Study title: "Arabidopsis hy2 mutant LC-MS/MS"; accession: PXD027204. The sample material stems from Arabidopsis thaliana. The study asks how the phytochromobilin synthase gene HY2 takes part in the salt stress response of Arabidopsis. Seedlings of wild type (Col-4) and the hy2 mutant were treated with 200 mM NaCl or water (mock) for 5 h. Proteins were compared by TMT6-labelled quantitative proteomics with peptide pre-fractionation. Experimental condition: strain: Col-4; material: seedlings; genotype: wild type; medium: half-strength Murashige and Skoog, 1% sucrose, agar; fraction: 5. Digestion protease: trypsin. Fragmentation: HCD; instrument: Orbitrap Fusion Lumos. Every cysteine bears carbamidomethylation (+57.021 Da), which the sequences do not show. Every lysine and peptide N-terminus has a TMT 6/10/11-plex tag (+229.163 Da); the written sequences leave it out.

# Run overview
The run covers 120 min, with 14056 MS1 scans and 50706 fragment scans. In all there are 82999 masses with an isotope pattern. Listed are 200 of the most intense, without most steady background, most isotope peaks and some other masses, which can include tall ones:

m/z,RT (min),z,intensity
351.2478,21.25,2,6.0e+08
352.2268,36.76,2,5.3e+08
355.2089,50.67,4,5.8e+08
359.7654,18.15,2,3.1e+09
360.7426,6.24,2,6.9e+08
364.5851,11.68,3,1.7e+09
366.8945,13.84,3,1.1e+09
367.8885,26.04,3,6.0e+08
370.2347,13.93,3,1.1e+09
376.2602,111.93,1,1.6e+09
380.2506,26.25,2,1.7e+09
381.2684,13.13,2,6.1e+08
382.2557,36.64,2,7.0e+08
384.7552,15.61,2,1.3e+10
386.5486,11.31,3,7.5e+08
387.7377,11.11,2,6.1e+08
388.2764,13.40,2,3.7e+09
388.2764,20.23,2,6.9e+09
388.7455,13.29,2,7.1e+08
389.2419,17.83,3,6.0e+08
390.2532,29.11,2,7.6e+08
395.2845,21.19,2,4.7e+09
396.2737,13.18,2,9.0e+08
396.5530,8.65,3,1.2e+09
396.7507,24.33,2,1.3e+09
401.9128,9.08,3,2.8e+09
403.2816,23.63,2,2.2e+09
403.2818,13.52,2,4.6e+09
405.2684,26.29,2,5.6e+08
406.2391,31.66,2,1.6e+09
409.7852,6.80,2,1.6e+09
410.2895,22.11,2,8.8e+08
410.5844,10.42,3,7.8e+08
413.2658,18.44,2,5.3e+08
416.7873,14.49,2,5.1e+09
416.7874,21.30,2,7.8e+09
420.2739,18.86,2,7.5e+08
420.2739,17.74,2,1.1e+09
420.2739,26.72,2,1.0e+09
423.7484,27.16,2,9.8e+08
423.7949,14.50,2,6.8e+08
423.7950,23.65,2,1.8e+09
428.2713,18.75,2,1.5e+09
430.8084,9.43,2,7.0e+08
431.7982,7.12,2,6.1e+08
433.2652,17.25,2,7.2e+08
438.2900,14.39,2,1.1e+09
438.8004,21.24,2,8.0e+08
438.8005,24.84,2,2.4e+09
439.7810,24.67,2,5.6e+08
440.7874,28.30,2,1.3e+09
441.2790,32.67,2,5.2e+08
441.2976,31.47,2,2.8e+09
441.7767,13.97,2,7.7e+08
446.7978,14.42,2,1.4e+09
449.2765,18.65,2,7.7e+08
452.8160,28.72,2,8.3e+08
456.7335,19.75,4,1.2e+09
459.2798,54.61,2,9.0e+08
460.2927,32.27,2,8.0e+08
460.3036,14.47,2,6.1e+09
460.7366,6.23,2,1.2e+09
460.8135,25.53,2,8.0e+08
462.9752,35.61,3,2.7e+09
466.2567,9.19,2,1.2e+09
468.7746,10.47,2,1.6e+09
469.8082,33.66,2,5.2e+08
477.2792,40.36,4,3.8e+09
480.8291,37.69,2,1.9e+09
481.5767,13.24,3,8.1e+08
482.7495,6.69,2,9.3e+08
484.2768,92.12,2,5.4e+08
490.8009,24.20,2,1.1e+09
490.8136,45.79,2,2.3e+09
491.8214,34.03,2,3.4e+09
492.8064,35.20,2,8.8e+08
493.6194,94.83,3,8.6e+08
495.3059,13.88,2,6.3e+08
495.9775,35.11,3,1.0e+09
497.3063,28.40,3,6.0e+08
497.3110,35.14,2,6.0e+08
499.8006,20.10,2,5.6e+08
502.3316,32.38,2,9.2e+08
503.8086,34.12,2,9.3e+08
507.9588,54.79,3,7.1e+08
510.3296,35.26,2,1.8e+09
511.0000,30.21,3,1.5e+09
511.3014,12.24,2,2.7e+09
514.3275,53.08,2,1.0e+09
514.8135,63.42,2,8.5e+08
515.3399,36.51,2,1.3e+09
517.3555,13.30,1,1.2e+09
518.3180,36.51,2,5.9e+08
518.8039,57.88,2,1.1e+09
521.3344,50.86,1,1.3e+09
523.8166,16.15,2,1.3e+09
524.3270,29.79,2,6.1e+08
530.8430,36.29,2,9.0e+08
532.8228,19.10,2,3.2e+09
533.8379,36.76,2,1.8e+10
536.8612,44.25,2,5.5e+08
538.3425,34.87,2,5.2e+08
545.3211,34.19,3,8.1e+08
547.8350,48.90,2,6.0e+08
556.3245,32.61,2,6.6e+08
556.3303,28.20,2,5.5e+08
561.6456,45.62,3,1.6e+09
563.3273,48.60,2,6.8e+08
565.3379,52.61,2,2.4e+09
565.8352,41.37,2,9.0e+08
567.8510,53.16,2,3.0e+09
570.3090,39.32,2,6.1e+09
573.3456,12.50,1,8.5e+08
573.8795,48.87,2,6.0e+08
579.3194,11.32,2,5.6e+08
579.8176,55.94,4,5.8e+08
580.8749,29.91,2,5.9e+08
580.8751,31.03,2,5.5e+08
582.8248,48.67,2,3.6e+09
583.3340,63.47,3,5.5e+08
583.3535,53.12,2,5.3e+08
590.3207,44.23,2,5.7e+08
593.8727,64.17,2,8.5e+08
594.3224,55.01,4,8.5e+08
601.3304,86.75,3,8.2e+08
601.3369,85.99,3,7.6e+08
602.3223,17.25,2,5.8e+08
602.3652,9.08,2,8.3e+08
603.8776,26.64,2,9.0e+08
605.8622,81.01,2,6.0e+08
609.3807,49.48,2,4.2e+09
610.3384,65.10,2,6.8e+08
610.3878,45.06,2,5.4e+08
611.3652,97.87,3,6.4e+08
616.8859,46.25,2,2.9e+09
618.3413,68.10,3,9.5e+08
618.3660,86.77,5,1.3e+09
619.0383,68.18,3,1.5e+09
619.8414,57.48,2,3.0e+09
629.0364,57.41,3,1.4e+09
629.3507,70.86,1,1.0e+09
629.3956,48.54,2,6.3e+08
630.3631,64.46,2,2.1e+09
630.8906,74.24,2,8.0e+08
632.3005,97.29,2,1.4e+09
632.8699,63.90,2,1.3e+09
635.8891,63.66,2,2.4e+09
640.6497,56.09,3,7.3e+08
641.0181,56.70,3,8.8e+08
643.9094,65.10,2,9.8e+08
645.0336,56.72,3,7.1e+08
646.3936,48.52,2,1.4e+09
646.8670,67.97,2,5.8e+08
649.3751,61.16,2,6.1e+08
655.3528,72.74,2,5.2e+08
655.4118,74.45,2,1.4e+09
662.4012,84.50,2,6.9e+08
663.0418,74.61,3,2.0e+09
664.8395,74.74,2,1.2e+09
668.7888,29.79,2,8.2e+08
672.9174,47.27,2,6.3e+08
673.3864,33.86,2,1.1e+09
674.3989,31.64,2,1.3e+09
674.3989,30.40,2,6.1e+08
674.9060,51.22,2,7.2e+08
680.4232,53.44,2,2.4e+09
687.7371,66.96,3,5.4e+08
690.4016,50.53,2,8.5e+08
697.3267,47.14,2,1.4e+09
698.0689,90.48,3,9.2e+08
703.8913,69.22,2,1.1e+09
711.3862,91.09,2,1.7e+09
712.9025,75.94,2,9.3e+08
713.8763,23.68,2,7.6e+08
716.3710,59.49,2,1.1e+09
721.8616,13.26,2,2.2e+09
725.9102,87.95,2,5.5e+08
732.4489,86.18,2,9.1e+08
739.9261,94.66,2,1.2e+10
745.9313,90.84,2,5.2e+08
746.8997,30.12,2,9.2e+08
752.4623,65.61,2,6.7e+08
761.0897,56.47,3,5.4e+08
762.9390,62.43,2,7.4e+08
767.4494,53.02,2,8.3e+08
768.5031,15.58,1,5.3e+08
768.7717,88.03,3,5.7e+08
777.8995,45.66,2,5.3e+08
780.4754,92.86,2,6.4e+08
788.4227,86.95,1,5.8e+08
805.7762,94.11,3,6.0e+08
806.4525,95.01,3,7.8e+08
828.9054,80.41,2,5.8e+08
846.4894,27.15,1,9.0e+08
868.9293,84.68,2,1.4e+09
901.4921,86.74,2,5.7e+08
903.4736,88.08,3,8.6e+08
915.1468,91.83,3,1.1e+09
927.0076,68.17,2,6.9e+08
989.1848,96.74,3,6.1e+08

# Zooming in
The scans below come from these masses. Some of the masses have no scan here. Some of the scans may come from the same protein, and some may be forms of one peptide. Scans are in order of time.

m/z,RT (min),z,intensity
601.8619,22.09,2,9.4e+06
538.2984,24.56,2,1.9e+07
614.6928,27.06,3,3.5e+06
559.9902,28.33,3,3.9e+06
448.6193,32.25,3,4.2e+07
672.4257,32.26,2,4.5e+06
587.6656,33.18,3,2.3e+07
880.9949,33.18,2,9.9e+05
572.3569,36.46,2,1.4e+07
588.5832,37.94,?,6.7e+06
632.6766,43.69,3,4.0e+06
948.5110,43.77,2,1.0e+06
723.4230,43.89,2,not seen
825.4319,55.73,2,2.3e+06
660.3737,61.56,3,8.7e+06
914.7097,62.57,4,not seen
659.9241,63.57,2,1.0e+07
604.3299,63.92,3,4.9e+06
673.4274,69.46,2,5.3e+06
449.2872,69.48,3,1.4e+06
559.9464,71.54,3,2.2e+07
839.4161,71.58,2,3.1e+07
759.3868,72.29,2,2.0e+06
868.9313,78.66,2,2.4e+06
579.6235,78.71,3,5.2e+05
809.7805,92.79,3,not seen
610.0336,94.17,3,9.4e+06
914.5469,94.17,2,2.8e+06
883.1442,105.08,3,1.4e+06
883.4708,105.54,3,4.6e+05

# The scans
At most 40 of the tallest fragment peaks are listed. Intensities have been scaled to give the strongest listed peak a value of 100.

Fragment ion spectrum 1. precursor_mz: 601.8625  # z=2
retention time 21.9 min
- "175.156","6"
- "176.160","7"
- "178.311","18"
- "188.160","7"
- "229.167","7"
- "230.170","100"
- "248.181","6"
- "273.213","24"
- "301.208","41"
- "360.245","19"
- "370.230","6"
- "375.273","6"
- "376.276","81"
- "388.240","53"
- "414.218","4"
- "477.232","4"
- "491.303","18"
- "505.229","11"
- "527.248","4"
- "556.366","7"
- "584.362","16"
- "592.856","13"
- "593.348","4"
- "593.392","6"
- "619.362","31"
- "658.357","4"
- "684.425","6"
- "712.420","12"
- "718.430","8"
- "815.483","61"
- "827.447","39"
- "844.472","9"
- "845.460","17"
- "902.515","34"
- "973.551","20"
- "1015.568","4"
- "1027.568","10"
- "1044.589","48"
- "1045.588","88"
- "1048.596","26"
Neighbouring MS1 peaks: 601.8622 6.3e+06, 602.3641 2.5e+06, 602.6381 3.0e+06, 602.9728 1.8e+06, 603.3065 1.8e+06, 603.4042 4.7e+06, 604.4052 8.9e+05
Peptide: ASPVQDK 99%
From: Adenylate kinase 5, chloroplastic (At5g35170, Q8VYL1)
Fragment assignments: intact tag at 230.170 | a1 at 273.213 | b1 at 301.208 | a2 at 360.245 | b2-H2O at 370.230 | y1 at 376.276 | b2 at 388.240 | y2 at 491.303 | a4 at 556.366 | b4 at 584.362 | precursor-H2O++ at 592.856 | precursor-NH3++ at 593.348 | y3 at 619.362 | a5 at 684.425 | b5 at 712.420 | y4 at 718.430 | y5 at 815.483 | b6 at 827.447 | y6 at 902.515

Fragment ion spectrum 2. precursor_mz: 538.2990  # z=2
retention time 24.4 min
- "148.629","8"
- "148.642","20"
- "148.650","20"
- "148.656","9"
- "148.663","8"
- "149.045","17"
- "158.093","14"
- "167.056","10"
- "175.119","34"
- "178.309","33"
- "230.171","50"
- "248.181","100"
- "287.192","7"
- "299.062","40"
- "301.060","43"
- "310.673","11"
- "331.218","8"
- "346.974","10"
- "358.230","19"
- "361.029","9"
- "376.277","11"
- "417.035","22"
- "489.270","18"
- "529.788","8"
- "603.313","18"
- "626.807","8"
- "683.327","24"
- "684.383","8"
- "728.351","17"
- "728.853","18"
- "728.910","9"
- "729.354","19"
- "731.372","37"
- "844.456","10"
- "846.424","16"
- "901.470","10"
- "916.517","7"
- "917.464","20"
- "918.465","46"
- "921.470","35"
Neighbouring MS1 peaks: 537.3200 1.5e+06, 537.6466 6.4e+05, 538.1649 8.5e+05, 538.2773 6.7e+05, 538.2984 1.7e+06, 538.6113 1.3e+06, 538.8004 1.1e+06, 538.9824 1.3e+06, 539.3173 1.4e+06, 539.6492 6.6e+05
Peptide: GAMNQLGR 99%
From: Tropinone reductase homolog At2g29360 (SDR, Q9ZW19) (or a close relative)
Fragment assignments: y1-NH3 at 158.093 | y1 at 175.119 | intact tag at 230.171 | b1 at 287.192 | b2 at 358.230 | b3 at 489.270 | precursor-NH3++ at 529.788 | b4 at 603.313 | b5 at 731.372 | b6 at 844.456 | b7 at 901.470

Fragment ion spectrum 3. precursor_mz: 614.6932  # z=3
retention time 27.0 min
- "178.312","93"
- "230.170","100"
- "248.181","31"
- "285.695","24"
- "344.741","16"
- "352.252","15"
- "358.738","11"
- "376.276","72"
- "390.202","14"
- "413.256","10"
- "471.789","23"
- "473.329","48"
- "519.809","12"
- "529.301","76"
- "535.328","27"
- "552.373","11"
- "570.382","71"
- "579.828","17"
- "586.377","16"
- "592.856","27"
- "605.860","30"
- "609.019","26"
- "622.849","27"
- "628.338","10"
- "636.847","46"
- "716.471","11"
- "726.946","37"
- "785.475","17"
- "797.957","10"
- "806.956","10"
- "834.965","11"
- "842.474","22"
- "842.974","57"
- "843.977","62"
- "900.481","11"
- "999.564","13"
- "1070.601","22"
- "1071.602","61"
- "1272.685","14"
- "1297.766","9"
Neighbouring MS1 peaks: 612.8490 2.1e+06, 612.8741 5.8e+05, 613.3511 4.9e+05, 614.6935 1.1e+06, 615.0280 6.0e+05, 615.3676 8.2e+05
Peptide: EKPEDTNPPK 99%
From: Long chain acyl-CoA synthetase 1 (LACS1, O22898)
Fragment assignments: intact tag at 230.170 | y3++ at 285.695 | b2++ at 358.738 | y1 at 376.276 | b4++ at 471.789 | y2 at 473.329 | b5++ at 529.301 | y3-H2O at 552.373 | y3 at 570.382 | b6++ at 579.828 | precursor-NH3+++ at 609.019 | b7-NH3++ at 628.338 | b7++ at 636.847 | b2 at 716.471 | y5 at 785.475 | b7 at 1272.685

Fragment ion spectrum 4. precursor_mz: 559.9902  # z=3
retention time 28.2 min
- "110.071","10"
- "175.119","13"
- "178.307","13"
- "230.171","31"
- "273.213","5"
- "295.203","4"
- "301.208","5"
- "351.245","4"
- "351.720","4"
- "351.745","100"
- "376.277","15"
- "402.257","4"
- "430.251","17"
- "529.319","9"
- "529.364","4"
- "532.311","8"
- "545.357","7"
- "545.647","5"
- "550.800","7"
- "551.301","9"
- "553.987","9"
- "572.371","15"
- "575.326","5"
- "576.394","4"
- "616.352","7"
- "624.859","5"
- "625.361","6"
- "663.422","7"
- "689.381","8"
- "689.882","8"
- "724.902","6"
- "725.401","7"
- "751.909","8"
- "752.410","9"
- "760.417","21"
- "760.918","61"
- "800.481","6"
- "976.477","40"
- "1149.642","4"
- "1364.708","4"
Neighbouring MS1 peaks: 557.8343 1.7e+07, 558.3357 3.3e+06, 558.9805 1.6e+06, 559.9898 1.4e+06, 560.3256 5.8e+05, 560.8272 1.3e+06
Peptide: AEVSSGTDIGKR 99%
From: Adenylate kinase 5, chloroplastic (At5g35170, Q8VYL1)
Fragment assignments: y1 at 175.119 | intact tag at 230.171 | a1 at 273.213 | y3++ at 295.203 | b1 at 301.208 | y4++ at 351.745 | a2 at 402.257 | b2 at 430.251 | b3 at 529.319 | precursor-H2O+++ at 553.987 | y3-NH3 at 572.371 | y9++ at 575.326 | b4 at 616.352 | y10++ at 624.859 | y10++ isotope at 625.361 | y11++ at 689.381 | y11++ isotope at 689.882 | y5-NH3 at 800.481 | b8 at 976.477 | y9 at 1149.642

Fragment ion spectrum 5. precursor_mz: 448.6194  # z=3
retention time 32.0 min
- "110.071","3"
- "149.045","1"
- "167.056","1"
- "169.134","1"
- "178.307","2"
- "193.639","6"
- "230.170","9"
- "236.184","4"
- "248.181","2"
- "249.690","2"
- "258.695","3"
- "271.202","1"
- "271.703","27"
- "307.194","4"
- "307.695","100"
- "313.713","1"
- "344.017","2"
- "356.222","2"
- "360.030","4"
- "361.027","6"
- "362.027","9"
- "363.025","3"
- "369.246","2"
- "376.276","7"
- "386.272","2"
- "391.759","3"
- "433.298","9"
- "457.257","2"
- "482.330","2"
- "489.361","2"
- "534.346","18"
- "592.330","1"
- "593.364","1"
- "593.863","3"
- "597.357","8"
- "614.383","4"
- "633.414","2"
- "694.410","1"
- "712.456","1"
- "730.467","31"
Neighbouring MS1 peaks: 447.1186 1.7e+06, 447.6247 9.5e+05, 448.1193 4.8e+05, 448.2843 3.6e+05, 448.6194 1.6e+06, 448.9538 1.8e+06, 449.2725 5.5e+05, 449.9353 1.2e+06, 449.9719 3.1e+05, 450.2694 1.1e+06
Peptide: RLDPVTGK 99%
From: Adenylate kinase 5, chloroplastic (At5g35170, Q8VYL1) (or a close relative)
Fragment assignments: b1++ at 193.639 | intact tag at 230.170 | b3++ at 307.695 | b4++ at 356.222 | y1 at 376.276 | b1 at 386.272 | y2 at 433.298 | b2-NH3 at 482.330 | y3 at 534.346 | b3-NH3 at 597.357 | b3 at 614.383 | y4 at 633.414 | b4-NH3 at 694.410 | y5-H2O at 712.456 | y5 at 730.467

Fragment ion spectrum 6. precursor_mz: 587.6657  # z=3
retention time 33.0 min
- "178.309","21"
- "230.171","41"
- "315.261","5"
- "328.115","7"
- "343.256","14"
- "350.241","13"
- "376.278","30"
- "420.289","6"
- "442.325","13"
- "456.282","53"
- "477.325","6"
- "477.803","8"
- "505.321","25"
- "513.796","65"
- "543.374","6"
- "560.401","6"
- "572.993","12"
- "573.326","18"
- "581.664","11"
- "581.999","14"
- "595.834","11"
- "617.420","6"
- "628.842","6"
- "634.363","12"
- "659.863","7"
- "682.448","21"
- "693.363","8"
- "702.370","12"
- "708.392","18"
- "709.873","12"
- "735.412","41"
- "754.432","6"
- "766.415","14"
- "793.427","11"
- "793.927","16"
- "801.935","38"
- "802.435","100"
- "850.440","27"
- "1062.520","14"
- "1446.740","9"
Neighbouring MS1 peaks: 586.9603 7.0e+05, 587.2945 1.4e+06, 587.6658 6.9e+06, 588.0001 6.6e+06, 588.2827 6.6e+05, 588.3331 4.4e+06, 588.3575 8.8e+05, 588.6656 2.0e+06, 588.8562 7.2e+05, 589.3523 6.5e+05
Peptide: LVTRPDDTEEK 99%
From: Adenylate kinase 5, chloroplastic (At5g35170, Q8VYL1)
Fragment assignments: intact tag at 230.171 | a1 at 315.261 | int(PDD) at 328.115 | b1 at 343.256 | b4++ at 350.241 | y1 at 376.278 | b2 at 442.325 | b6++ at 456.282 | y2 at 505.321 | b7++ at 513.796 | b3 at 543.374 | precursor-H2O+++ at 581.664 | precursor-H2O+++ isotope at 581.999 | b9++ at 628.842 | y3 at 634.363 | b4-NH3 at 682.448 | b10++ at 693.363 | y10++ at 709.873 | y4 at 735.412 | y5 at 850.440 | y7 at 1062.520

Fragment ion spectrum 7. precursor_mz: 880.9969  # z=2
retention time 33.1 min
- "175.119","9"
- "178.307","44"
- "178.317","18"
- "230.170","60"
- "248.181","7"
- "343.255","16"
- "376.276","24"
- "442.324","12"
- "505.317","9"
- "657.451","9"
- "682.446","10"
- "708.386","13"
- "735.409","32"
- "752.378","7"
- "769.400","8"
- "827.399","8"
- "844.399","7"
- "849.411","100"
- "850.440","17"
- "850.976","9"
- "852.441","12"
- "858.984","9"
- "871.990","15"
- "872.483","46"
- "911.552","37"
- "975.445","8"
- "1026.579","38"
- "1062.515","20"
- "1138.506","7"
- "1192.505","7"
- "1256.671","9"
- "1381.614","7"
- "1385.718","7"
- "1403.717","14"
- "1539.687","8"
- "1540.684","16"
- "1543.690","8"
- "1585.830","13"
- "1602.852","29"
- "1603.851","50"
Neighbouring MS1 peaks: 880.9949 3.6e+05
The same neutral mass as scan 6, at another charge and at about the same time. Shared peaks include that scan's b1, b2, y1, y2, y4, y5 and y7.
Peptide: LVTRPDDTEEK 99%
From: Adenylate kinase 5, chloroplastic (At5g35170, Q8VYL1)
Fragment assignments: intact tag at 230.170 | b1 at 343.255 | y1 at 376.276 | b2 at 442.324 | y2 at 505.317 | b4-NH3 at 682.446 | y4 at 735.409 | y5 at 850.440 | precursor-H2O++ at 871.990 | precursor-NH3++ at 872.483 | b6 at 911.552 | b7 at 1026.579 | y7 at 1062.515 | b9 at 1256.671 | b10 at 1385.718

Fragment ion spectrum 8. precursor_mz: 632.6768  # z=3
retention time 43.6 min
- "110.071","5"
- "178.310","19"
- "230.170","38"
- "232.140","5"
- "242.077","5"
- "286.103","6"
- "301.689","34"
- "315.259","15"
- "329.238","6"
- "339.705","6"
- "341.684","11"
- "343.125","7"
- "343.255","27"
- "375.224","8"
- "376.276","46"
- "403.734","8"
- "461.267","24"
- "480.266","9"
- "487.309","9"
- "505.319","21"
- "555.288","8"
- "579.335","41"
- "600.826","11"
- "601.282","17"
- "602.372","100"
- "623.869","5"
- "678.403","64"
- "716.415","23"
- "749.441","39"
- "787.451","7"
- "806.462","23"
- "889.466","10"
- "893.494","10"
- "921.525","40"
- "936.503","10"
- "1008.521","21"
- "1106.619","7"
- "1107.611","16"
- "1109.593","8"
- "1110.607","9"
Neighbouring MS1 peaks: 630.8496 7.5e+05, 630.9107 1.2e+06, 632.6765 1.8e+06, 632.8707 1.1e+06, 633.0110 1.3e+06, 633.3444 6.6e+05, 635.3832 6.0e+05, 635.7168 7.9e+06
Peptide: SYVVAGSDTANPEK 99%
From: Protein PAF1 homolog (VIP2, F4HQA1)
Fragment assignments: intact tag at 230.170 | y3++ at 301.689 | y1 at 376.276 | b2 at 480.266 | y2-H2O at 487.309 | y2 at 505.319 | b3 at 579.335 | y3 at 602.372 | b4 at 678.403 | y4 at 716.415 | b5 at 749.441 | y5 at 787.451 | b6 at 806.462 | b7 at 893.494 | b8 at 1008.521

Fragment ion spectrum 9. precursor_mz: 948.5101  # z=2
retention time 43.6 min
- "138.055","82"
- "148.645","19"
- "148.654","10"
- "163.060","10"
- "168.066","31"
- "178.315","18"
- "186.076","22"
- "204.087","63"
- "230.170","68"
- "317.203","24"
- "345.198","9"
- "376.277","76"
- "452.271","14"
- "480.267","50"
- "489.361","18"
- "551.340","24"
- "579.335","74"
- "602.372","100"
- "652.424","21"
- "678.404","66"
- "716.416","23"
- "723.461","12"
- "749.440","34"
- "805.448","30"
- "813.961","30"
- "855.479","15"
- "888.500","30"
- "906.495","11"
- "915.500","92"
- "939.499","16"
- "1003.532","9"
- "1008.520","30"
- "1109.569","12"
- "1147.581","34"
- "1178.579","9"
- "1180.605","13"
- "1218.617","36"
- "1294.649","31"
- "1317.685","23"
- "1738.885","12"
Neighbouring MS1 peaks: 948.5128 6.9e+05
The same neutral mass as scan 8, at another charge and at about the same time. Recurring here: scan 8's b2, b3, b4, b5, b8, y1, y3 and y4.
Peptide: SYVVAGSDTANPEK 99%
From: Protein PAF1 homolog (VIP2, F4HQA1)
Fragment assignments: intact tag at 230.170 | b1 at 317.203 | y1 at 376.277 | a2 at 452.271 | b2 at 480.267 | a3 at 551.340 | b3 at 579.335 | y3 at 602.372 | b4 at 678.404 | y4 at 716.416 | b5 at 749.440 | y6 at 888.500 | precursor-H2O++ at 939.499 | y7 at 1003.532 | b8 at 1008.520 | b9 at 1109.569 | y9 at 1147.581 | b10 at 1180.605 | y10 at 1218.617 | b11 at 1294.649 | y11 at 1317.685

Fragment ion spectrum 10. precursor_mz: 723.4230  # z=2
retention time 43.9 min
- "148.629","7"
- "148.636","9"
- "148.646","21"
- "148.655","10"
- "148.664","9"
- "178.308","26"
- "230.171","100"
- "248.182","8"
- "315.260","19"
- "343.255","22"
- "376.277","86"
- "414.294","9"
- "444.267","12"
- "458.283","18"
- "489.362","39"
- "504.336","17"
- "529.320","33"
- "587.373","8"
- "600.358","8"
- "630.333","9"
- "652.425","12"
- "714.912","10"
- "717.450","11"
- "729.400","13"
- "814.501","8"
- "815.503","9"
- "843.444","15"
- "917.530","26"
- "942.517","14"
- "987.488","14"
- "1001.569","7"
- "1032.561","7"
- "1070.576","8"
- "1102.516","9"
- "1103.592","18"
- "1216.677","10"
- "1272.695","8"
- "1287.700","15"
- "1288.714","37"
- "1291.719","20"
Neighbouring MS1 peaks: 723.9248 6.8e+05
Peptide: LADAENVQK 99%
From: Uncharacterized protein AT4g26190 (F20B18.300, Q9SZJ0)
Fragment assignments: intact tag at 230.171 | a1 at 315.260 | b1 at 343.255 | y1 at 376.277 | b2 at 414.294 | y2 at 504.336 | b3 at 529.320 | b4 at 600.358 | precursor-NH3++ at 714.912 | y4 at 717.450 | b5 at 729.400 | b6 at 843.444 | y6 at 917.530 | b7 at 942.517 | y7 at 1032.561 | b8 at 1070.576 | y8 at 1103.592

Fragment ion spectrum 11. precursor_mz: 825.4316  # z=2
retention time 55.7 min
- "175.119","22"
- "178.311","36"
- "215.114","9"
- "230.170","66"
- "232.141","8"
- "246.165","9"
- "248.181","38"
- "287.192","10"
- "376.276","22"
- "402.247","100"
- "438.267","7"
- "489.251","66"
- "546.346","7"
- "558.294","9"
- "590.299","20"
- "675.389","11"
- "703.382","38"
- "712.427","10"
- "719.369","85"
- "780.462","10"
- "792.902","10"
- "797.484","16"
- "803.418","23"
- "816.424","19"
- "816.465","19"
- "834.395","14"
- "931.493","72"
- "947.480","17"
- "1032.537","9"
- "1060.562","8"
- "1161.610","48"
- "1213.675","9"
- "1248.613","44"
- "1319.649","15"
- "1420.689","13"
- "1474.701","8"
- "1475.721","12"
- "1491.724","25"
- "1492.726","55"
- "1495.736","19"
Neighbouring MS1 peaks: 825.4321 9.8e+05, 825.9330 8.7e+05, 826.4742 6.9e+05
Peptide: GSDTLLDTTDAVGR 99%
From: Vacuolar fusion protein CCZ1 homolog A (CCZ1A, F4I2S4)
Fragment assignments: y1 at 175.119 | y2-NH3 at 215.114 | intact tag at 230.170 | y2 at 232.141 | b1 at 287.192 | y4 at 402.247 | b3 at 489.251 | b4 at 590.299 | a5 at 675.389 | b5 at 703.382 | y7 at 719.369 | precursor-H2O++ at 816.424 | b6 at 816.465 | y8 at 834.395 | b7 at 931.493 | y9 at 947.480 | b8 at 1032.537 | y10 at 1060.562 | y11 at 1161.610 | b10 at 1248.613 | b11 at 1319.649

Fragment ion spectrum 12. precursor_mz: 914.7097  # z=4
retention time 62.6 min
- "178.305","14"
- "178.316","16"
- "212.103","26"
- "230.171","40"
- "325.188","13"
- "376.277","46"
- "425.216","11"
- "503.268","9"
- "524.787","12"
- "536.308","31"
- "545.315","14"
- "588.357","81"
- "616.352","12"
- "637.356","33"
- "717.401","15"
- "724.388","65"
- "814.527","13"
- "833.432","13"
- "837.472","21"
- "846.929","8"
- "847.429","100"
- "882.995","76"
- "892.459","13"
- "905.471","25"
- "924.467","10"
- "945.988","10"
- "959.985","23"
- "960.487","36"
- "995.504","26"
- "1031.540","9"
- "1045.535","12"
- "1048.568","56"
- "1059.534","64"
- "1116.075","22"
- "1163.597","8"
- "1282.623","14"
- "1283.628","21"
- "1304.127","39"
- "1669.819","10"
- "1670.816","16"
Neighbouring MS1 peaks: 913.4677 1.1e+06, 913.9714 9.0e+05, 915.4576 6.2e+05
Peptide: SGELTQDSCEKPGAAQICTDPNLSTCK via the M+1 peak 99%
From: Uncharacterized protein AT4g26190 (F20B18.300, Q9SZJ0)
Fragment assignments: int(PN) at 212.103 | intact tag at 230.171 | int(PNL) at 325.188 | y1 at 376.277 | int(PGAAQ) at 425.216 | b3 at 503.268 | y7++ at 524.787 | y2 at 536.308 | a4 at 588.357 | b4 at 616.352 | y3 at 637.356 | b5 at 717.401 | y4 at 724.388 | y5 at 837.472 | b11++ at 847.429 | b13++ at 924.467 | b14++ at 959.985 | b7 at 960.487 | b15++ at 995.504 | y7-NH3 at 1031.540 | y7 at 1048.568 | b16++ at 1059.534 | b17++ at 1116.075 | y8 at 1163.597 | b20++ at 1304.127 | y26++ at 1669.819

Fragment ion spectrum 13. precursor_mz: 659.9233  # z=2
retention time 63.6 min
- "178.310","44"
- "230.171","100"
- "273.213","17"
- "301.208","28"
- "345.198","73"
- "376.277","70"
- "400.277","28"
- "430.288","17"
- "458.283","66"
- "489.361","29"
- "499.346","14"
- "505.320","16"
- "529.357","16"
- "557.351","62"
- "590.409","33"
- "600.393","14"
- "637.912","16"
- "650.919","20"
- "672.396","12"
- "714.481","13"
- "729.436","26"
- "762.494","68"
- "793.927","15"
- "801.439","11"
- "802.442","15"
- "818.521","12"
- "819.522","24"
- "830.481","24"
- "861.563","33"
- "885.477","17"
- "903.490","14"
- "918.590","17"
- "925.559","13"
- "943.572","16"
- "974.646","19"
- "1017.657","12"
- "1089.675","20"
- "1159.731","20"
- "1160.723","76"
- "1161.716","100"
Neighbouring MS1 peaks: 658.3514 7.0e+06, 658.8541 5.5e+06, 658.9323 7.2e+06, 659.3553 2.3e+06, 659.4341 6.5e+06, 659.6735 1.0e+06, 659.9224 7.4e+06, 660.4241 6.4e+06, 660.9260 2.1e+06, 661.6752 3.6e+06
Peptide: DLVTATLK 99%
From: Long chain acyl-CoA synthetase 1 (LACS1, O22898)
Fragment assignments: intact tag at 230.171 | b1 at 345.198 | y1 at 376.277 | a2 at 430.288 | b2 at 458.283 | y2 at 489.361 | a3 at 529.357 | b3 at 557.351 | y3 at 590.409 | precursor-H2O++ at 650.919 | b5 at 729.436 | y5 at 762.494 | b6 at 830.481 | y6 at 861.563 | b7-H2O at 925.559 | b7 at 943.572 | y7 at 974.646

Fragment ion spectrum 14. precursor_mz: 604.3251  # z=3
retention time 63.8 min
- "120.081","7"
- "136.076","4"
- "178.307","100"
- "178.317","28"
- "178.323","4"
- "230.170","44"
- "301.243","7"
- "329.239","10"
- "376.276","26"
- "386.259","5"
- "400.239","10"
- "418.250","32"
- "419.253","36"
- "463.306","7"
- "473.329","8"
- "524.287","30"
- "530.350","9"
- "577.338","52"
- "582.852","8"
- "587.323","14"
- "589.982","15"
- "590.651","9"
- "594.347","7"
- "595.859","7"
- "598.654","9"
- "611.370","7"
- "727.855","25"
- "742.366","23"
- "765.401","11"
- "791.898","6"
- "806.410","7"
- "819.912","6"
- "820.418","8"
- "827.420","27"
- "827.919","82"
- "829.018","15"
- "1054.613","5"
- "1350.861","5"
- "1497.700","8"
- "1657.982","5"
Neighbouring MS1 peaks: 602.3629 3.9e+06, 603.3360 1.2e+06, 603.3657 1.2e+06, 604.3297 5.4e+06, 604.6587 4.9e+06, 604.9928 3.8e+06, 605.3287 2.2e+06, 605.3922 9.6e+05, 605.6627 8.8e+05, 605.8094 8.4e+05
Peptide: none found

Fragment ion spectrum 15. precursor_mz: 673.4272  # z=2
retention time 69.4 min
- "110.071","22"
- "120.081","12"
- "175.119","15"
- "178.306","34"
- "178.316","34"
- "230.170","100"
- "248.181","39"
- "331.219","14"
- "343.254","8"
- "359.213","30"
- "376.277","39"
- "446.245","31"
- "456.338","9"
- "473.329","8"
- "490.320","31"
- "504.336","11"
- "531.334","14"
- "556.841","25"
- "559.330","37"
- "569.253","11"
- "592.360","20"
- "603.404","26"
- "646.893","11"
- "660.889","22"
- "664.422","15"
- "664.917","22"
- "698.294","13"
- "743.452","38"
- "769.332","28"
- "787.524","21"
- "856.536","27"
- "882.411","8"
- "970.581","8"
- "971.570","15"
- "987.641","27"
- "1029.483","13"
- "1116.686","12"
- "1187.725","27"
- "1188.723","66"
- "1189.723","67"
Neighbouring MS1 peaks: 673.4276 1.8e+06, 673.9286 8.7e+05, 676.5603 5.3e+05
Peptide: ESLLALNK 99%
From: Vacuolar fusion protein CCZ1 homolog A (CCZ1A, F4I2S4) (or a close relative)
Fragment assignments: intact tag at 230.170 | a1 at 331.219 | b1 at 359.213 | y1 at 376.277 | b2 at 446.245 | y2 at 490.320 | a3 at 531.334 | b3 at 559.330 | y3 at 603.404 | precursor-H2O++ at 664.422 | precursor-NH3++ at 664.917 | b5 at 743.452 | y5 at 787.524 | b6 at 856.536 | b7 at 970.581 | y7 at 987.641

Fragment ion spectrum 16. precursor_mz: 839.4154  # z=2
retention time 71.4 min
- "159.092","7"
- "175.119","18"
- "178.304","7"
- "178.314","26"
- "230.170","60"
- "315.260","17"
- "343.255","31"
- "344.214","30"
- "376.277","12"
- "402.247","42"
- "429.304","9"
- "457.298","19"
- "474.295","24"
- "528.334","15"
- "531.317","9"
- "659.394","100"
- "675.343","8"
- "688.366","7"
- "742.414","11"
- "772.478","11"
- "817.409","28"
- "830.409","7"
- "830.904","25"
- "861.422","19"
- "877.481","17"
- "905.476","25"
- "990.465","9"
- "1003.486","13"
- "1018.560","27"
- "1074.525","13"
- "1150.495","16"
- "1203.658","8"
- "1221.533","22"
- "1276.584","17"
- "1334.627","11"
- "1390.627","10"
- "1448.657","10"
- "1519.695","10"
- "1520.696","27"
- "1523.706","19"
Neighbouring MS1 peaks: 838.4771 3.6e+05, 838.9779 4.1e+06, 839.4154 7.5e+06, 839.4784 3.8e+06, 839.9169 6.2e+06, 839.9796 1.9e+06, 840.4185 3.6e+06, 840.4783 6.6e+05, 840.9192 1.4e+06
Peptide: NLACEWASDNIR 99%
From: Tropinone reductase homolog At2g29360 (SDR, Q9ZW19) (or a close relative)
Fragment assignments: Imm-W at 159.092 | y1 at 175.119 | intact tag at 230.170 | b1 at 344.214 | y3 at 402.247 | a2 at 429.304 | b2 at 457.298 | b3 at 528.334 | y6 at 675.343 | b4 at 688.366 | b5 at 817.409 | precursor-H2O++ at 830.409 | precursor-NH3++ at 830.904 | y7 at 861.422 | y8 at 990.465 | b6 at 1003.486 | b7 at 1074.525 | y9 at 1150.495 | y10 at 1221.533 | b9 at 1276.584 | y11 at 1334.627 | b10 at 1390.627
Likely co-fragmented peptide: IMGPNYIPGEK (2+, m/z 838.98): y1 at 376.277 | b2 at 474.295 | b3 at 531.317 | y4 at 659.394 | b5 at 742.414 | y5 at 772.478 | b6 at 905.476 | b7 at 1018.560 | y9 at 1203.658

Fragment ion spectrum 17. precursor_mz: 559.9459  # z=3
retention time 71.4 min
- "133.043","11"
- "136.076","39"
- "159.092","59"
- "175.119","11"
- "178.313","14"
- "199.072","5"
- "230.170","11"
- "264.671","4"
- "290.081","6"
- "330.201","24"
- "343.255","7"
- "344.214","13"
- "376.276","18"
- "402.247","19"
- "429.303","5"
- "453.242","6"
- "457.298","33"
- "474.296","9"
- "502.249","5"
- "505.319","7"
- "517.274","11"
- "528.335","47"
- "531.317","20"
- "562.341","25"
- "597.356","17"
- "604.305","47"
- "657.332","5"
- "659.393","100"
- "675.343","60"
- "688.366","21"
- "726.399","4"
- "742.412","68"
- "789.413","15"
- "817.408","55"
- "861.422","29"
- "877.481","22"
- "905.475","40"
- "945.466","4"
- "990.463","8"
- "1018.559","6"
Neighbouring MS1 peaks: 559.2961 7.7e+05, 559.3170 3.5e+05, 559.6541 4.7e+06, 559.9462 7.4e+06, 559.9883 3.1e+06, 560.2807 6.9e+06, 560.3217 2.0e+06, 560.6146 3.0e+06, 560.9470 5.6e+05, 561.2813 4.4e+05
Same neutral mass as scan 16, in a different charge state and at about the same time. Shared peaks include scan 16's b3, b4, b5, y1, y3, y6, y7 and y8.
Peptide: NLACEWASDNIR 99%
From: Tropinone reductase homolog At2g29360 (SDR, Q9ZW19) (or a close relative)
Fragment assignments: Imm-C(cam) at 133.043 | Imm-W at 159.092 | y1 at 175.119 | intact tag at 230.170 | int(CE) at 290.081 | b1 at 344.214 | y3 at 402.247 | a2 at 429.303 | b2 at 457.298 | y4 at 517.274 | b3 at 528.335 | y5 at 604.305 | y6-H2O at 657.332 | y6 at 675.343 | b4 at 688.366 | a5 at 789.413 | b5 at 817.408 | y7 at 861.422 | y8 at 990.463
Likely co-fragmented peptide: IMGPNYIPGEK (3+, m/z 559.66): y1 at 376.276 | b2 at 474.296 | y2 at 505.319 | b3 at 531.317 | y3 at 562.341 | y4 at 659.393 | b5 at 742.412 | b6 at 905.475 | b7 at 1018.559

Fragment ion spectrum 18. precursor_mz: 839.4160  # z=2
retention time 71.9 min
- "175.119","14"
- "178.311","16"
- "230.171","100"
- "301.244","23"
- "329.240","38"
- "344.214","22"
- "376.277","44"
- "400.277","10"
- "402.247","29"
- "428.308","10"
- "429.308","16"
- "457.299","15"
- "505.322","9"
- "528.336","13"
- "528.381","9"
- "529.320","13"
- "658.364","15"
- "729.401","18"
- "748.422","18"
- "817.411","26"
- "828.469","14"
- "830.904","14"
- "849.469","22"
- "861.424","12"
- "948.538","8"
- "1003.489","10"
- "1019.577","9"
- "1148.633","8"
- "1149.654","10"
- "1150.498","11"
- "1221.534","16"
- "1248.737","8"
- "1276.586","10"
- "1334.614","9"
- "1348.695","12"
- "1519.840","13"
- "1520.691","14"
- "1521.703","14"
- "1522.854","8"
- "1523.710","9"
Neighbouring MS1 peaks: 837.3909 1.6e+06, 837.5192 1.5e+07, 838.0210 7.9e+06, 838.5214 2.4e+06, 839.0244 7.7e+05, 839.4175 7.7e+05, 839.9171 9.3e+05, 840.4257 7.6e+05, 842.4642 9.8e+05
Same precursor as scan 16. Recurring here: scan 16's b6, b9, y1, y3, y7, y9, y10 and y11.
Peptide: NLACEWASDNIR 99%
From: Tropinone reductase homolog At2g29360 (SDR, Q9ZW19) (or a close relative)
Fragment assignments: y1 at 175.119 | intact tag at 230.171 | b1 at 344.214 | y3 at 402.247 | a2 at 429.308 | b2 at 457.299 | b3 at 528.336 | b5 at 817.411 | precursor-NH3++ at 830.904 | y7 at 861.424 | b6 at 1003.489 | y9 at 1150.498 | y10 at 1221.534 | b9 at 1276.586 | y11 at 1334.614

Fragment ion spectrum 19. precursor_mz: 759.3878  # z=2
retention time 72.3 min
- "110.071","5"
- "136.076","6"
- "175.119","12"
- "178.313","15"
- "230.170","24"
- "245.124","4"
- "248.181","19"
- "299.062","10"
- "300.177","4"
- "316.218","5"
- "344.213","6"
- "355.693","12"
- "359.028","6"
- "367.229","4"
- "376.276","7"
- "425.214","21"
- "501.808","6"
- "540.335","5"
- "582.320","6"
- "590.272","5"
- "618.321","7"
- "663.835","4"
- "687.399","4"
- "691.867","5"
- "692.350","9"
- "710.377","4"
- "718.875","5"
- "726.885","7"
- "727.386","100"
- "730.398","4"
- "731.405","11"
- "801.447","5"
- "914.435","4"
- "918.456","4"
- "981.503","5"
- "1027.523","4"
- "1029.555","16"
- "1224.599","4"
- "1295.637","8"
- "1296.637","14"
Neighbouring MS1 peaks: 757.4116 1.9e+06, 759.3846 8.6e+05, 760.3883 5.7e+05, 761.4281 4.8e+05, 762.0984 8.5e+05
Peptide: NM[Oxidation]LFNIDYSR 99%
From: Pentatricopeptide repeat-containing protein At1g26460, mitochondrial (At1g26460, Q9FZD1)
Fragment assignments: Imm-Y at 136.076 | y1 at 175.119 | intact tag at 230.170 | y2-NH3 at 245.124 | a1 at 316.218 | b1 at 344.213 | y3 at 425.214 | b3-CH4SO at 540.335 | b4-CH4SO at 687.399 | precursor-CH4SO++ at 727.386 | b5-CH4SO at 801.447 | y7 at 914.435 | y8 at 1027.523 | b7-CH4SO at 1029.555

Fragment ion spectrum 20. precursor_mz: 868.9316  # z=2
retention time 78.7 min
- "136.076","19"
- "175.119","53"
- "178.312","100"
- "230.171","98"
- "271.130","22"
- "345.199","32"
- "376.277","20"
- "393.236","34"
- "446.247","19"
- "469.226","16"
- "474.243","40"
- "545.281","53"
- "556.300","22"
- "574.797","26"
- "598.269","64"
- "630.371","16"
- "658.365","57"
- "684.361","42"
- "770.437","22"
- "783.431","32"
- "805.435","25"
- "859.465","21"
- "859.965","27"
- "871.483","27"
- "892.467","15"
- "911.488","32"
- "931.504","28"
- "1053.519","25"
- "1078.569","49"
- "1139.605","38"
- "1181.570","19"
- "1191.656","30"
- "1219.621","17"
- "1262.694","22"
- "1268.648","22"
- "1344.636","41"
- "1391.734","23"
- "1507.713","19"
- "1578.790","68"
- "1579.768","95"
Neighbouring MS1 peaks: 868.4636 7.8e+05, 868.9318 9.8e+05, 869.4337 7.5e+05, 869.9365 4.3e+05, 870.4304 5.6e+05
Peptide: YYQVQIDEMYR 99%
From: Long chain acyl-CoA synthetase 1 (LACS1, O22898)
Fragment assignments: Imm-Y at 136.076 | y1 at 175.119 | intact tag at 230.171 | b1 at 393.236 | y3 at 469.226 | b2 at 556.300 | y4 at 598.269 | b3 at 684.361 | b4 at 783.431 | b5 at 911.488 | y8 at 1053.519 | b7 at 1139.605 | y9 at 1181.570 | b8 at 1268.648 | y10 at 1344.636
Likely co-fragmented peptide: DEALFSANAAALASR (2+, m/z 868.46): b2 at 474.243 | b3 at 545.281 | b4 at 658.365 | b5 at 805.435 | b6 at 892.467 | y10 at 931.504 | y11 at 1078.569 | y12 at 1191.656 | b10 at 1219.621 | y13 at 1262.694 | y14 at 1391.734

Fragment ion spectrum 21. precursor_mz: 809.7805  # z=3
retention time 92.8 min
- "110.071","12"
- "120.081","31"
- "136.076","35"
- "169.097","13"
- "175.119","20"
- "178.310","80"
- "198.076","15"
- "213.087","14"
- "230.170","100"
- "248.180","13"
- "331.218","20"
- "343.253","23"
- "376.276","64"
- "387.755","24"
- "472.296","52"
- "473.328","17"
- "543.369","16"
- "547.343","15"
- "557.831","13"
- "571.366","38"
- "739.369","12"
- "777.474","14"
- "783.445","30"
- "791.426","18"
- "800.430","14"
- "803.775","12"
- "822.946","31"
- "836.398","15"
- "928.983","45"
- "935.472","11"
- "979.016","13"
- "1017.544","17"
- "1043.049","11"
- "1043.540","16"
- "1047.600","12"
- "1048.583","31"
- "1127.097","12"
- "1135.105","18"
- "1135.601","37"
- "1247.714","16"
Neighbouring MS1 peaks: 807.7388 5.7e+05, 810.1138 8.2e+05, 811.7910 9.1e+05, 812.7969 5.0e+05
Peptide: IEVPDSFYSLSADEIKR 99%
From: Plant UBX domain-containing protein 2 (PUX2, Q9ZU93)
Fragment assignments: Imm-F at 120.081 | Imm-Y at 136.076 | y1 at 175.119 | int(PD) at 213.087 | intact tag at 230.170 | b1 at 343.253 | y4++ at 387.755 | b2 at 472.296 | a3 at 543.369 | b3 at 571.366 | b5 at 783.445 | precursor-H2O+++ at 803.775 | y12++ at 822.946 | y14++ at 928.983 | b7 at 1017.544 | y7 at 1047.600 | b16++ at 1127.097 | y9 at 1247.714

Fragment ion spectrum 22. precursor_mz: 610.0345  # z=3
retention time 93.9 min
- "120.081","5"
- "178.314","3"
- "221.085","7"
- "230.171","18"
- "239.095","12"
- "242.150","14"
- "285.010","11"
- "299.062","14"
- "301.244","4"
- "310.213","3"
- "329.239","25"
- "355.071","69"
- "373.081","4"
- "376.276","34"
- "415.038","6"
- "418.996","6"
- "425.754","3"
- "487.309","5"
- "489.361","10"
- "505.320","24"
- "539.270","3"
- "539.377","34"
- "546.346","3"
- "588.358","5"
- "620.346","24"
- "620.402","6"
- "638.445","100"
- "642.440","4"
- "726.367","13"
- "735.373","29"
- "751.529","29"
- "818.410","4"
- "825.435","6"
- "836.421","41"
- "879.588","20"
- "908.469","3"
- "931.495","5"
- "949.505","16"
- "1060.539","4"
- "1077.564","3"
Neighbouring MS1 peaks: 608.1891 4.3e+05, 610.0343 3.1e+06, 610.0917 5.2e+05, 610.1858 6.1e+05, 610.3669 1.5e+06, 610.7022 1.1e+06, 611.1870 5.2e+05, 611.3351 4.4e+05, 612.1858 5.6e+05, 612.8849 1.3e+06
Peptide: VPLVIQLTDDEK 99%
From: Tryptophan--tRNA ligase, cytoplasmic (At3g04600, Q9SR15)
Fragment assignments: intact tag at 230.171 | int(IQ) at 242.150 | a1 at 301.244 | int(PLV) at 310.213 | b1 at 329.239 | y1 at 376.276 | y2-H2O at 487.309 | y2 at 505.320 | b3 at 539.377 | y3 at 620.346 | b4 at 638.445 | y4 at 735.373 | b5 at 751.529 | y5-H2O at 818.410 | y5 at 836.421 | b6 at 879.588 | y6-H2O at 931.495 | y6 at 949.505 | y7-NH3 at 1060.539 | y7 at 1077.564

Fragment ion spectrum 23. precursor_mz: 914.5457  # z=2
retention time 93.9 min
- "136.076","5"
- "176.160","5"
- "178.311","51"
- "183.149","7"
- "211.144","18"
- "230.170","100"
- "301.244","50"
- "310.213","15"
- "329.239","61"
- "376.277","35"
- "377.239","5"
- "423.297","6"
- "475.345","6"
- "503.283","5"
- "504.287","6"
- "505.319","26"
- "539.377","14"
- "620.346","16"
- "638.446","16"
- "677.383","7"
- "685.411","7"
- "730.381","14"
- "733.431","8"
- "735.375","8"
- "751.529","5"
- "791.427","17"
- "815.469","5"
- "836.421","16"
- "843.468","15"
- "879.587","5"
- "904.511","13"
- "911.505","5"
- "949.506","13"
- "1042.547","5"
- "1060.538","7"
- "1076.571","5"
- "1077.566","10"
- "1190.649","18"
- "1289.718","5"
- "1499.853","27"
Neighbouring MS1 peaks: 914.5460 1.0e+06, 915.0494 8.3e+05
Same neutral mass as scan 22, at another charge and at about the same time. Recurring here: scan 22's b6, y1, y2, y3, y4, y5, y6 and y7.
Peptide: VPLVIQLTDDEK 99%
From: Tryptophan--tRNA ligase, cytoplasmic (At3g04600, Q9SR15)
Fragment assignments: int(PL-CO) at 183.149 | int(PL) at 211.144 | intact tag at 230.170 | a1 at 301.244 | int(PLV) at 310.213 | b1 at 329.239 | y1 at 376.277 | int(PLVI) at 423.297 | y2 at 505.319 | b3 at 539.377 | y3 at 620.346 | b4 at 638.446 | y4 at 735.375 | b5 at 751.529 | y5 at 836.421 | b6 at 879.587 | y6 at 949.506 | y7-NH3 at 1060.538 | y7 at 1077.566 | y8 at 1190.649 | y9 at 1289.718 | y11 at 1499.853

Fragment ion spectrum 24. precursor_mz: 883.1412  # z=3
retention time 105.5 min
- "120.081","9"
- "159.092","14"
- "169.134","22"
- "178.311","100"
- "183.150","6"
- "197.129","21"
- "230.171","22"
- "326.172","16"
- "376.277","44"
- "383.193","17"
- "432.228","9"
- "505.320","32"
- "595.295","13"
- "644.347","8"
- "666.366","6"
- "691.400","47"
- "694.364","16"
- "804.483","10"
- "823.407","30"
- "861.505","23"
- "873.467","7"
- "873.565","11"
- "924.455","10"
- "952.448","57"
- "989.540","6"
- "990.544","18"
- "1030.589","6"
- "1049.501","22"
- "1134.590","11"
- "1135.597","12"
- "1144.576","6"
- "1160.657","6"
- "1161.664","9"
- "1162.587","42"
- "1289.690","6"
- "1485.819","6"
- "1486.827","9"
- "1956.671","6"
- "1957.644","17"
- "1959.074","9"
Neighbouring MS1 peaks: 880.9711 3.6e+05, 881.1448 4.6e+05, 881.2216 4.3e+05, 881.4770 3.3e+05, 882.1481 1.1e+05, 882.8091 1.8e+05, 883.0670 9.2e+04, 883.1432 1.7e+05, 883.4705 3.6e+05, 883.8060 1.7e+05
Peptide: SDYVEEPIPVEGLEGLWEK 90%
From: Monolignol oxidoreductase AtBBE-like 13 (At1g30760, Q93ZA3)
Fragment assignments: Imm-W at 159.092 | int(PV-CO) at 169.134 | int(PV) at 197.129 | intact tag at 230.171 | int(PVE) at 326.172 | y1 at 376.277 | int(PVEG) at 383.193 | b2 at 432.228 | y2 at 505.320 | b3 at 595.295 | a4 at 666.366 | y3 at 691.400 | b4 at 694.364 | y4 at 804.483 | b5 at 823.407 | y5 at 861.505 | a6 at 924.455 | b6 at 952.448 | y6 at 990.544 | b7 at 1049.501 | a8 at 1134.590 | a8 isotope at 1135.597 | b8-H2O at 1144.576 | y8 at 1160.657 | b8 at 1162.587 | y9 at 1289.690 | y11 at 1485.819 | y11 isotope at 1486.827

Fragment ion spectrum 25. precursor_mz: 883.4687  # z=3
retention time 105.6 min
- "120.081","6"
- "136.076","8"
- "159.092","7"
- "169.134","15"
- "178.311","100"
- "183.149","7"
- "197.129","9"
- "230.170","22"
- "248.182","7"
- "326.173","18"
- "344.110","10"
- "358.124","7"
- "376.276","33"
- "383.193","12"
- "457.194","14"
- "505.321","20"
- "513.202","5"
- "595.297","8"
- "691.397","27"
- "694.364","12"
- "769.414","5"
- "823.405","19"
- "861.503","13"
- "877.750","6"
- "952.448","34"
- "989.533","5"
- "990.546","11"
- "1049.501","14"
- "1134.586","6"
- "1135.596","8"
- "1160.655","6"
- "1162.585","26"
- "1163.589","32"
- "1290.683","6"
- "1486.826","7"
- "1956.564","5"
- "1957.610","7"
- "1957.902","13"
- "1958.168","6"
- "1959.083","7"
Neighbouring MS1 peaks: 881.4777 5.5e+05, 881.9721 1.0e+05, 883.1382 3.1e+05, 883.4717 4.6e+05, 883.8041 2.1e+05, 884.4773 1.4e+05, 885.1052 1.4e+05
Peptide: SDYVEEPIPVEGLEGLWEK via the M+1 peak 99%
From: Monolignol oxidoreductase AtBBE-like 13 (At1g30760, Q93ZA3)
Fragment assignments: Imm-Y at 136.076 | Imm-W at 159.092 | int(PV-CO) at 169.134 | int(PV) at 197.129 | intact tag at 230.170 | int(PVE) at 326.173 | y1 at 376.276 | int(PVEG) at 383.193 | y2 at 505.321 | b3 at 595.297 | y3 at 691.397 | b4 at 694.364 | b5 at 823.405 | y5 at 861.503 | b6 at 952.448 | y6 at 990.546 | b7 at 1049.501 | a8 at 1134.586 | a8 isotope at 1135.596 | y8 at 1160.655 | b8 at 1162.585 | b8 isotope at 1163.589

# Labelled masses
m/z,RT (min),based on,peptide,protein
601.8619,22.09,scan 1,ASPVQDK,At5g35170
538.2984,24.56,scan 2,GAMNQLGR,SDR (or a close relative)
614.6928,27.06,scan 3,EKPEDTNPPK,LACS1
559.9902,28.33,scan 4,AEVSSGTDIGKR,At5g35170
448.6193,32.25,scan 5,RLDPVTGK,At5g35170 (or a close relative)
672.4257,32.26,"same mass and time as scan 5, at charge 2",RLDPVTGK,At5g35170 (or a close relative)
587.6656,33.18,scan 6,LVTRPDDTEEK,At5g35170
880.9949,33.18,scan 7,LVTRPDDTEEK,At5g35170
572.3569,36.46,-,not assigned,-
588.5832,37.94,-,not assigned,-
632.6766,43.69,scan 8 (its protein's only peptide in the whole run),SYVVAGSDTANPEK,VIP2 (rests on one peptide)
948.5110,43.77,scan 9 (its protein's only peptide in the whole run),SYVVAGSDTANPEK,VIP2 (rests on one peptide)
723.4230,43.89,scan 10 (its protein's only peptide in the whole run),LADAENVQK,F20B18.300 (rests on one peptide)
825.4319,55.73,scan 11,GSDTLLDTTDAVGR,CCZ1A
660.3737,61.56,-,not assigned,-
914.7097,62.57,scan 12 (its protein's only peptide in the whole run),SGELTQDSCEKPGAAQICTDPNLSTCK via the M+1 peak,F20B18.300 (rests on one peptide)
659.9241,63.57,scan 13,DLVTATLK,LACS1
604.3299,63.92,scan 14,not assigned,-
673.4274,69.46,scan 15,ESLLALNK,CCZ1A (or a close relative)
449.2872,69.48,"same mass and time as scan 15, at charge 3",ESLLALNK,CCZ1A (or a close relative)
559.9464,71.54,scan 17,NLACEWASDNIR,SDR (or a close relative)
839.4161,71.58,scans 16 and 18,NLACEWASDNIR,SDR (or a close relative)
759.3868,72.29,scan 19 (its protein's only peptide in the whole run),NM[Oxidation]LFNIDYSR,At1g26460 (rests on one peptide)
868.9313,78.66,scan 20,YYQVQIDEMYR,LACS1
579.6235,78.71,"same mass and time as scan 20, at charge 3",YYQVQIDEMYR,LACS1
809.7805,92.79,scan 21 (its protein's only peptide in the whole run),IEVPDSFYSLSADEIKR,PUX2 (rests on one peptide)
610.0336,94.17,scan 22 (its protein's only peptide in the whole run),VPLVIQLTDDEK,At3g04600 (rests on one peptide)
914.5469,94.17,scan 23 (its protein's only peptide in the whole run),VPLVIQLTDDEK,At3g04600 (rests on one peptide)
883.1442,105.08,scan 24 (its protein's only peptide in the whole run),SDYVEEPIPVEGLEGLWEK,At1g30760 (rests on one peptide)
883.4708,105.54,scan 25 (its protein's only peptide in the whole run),SDYVEEPIPVEGLEGLWEK via the M+1 peak,At1g30760 (rests on one peptide)

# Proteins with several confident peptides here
- Scans 1, 4, 5, 6 and 7: 4 peptides of Adenylate kinase 5, chloroplastic (At5g35170, Q8VYL1). These scans cover residues 116-127, 204-211, 229-239 and 296-302 of its 588 residues. 1 of the peptides could also come from a close relative.
- Scans 2, 16, 17 and 18: 2 peptides of Tropinone reductase homolog At2g29360 (SDR, Q9ZW19). These scans cover residues 173-192 of its 271 residues. Each could also come from a close relative.
- Scans 3, 13 and 20: 3 peptides of Long chain acyl-CoA synthetase 1 (LACS1, O22898). These scans cover residues 209-218, 627-634 and 643-653 of its 660 residues.
- Scans 10 and 12: 2 peptides of Uncharacterized protein AT4g26190 (F20B18.300, Q9SZJ0). These scans cover residues 184-210 and 1029-1037 of its 1067 residues.
- Scans 11 and 15: 2 peptides of Vacuolar fusion protein CCZ1 homolog A (CCZ1A, F4I2S4). These scans cover residues 434-441 and 489-502 of its 515 residues. 1 of the peptides could also come from a close relative.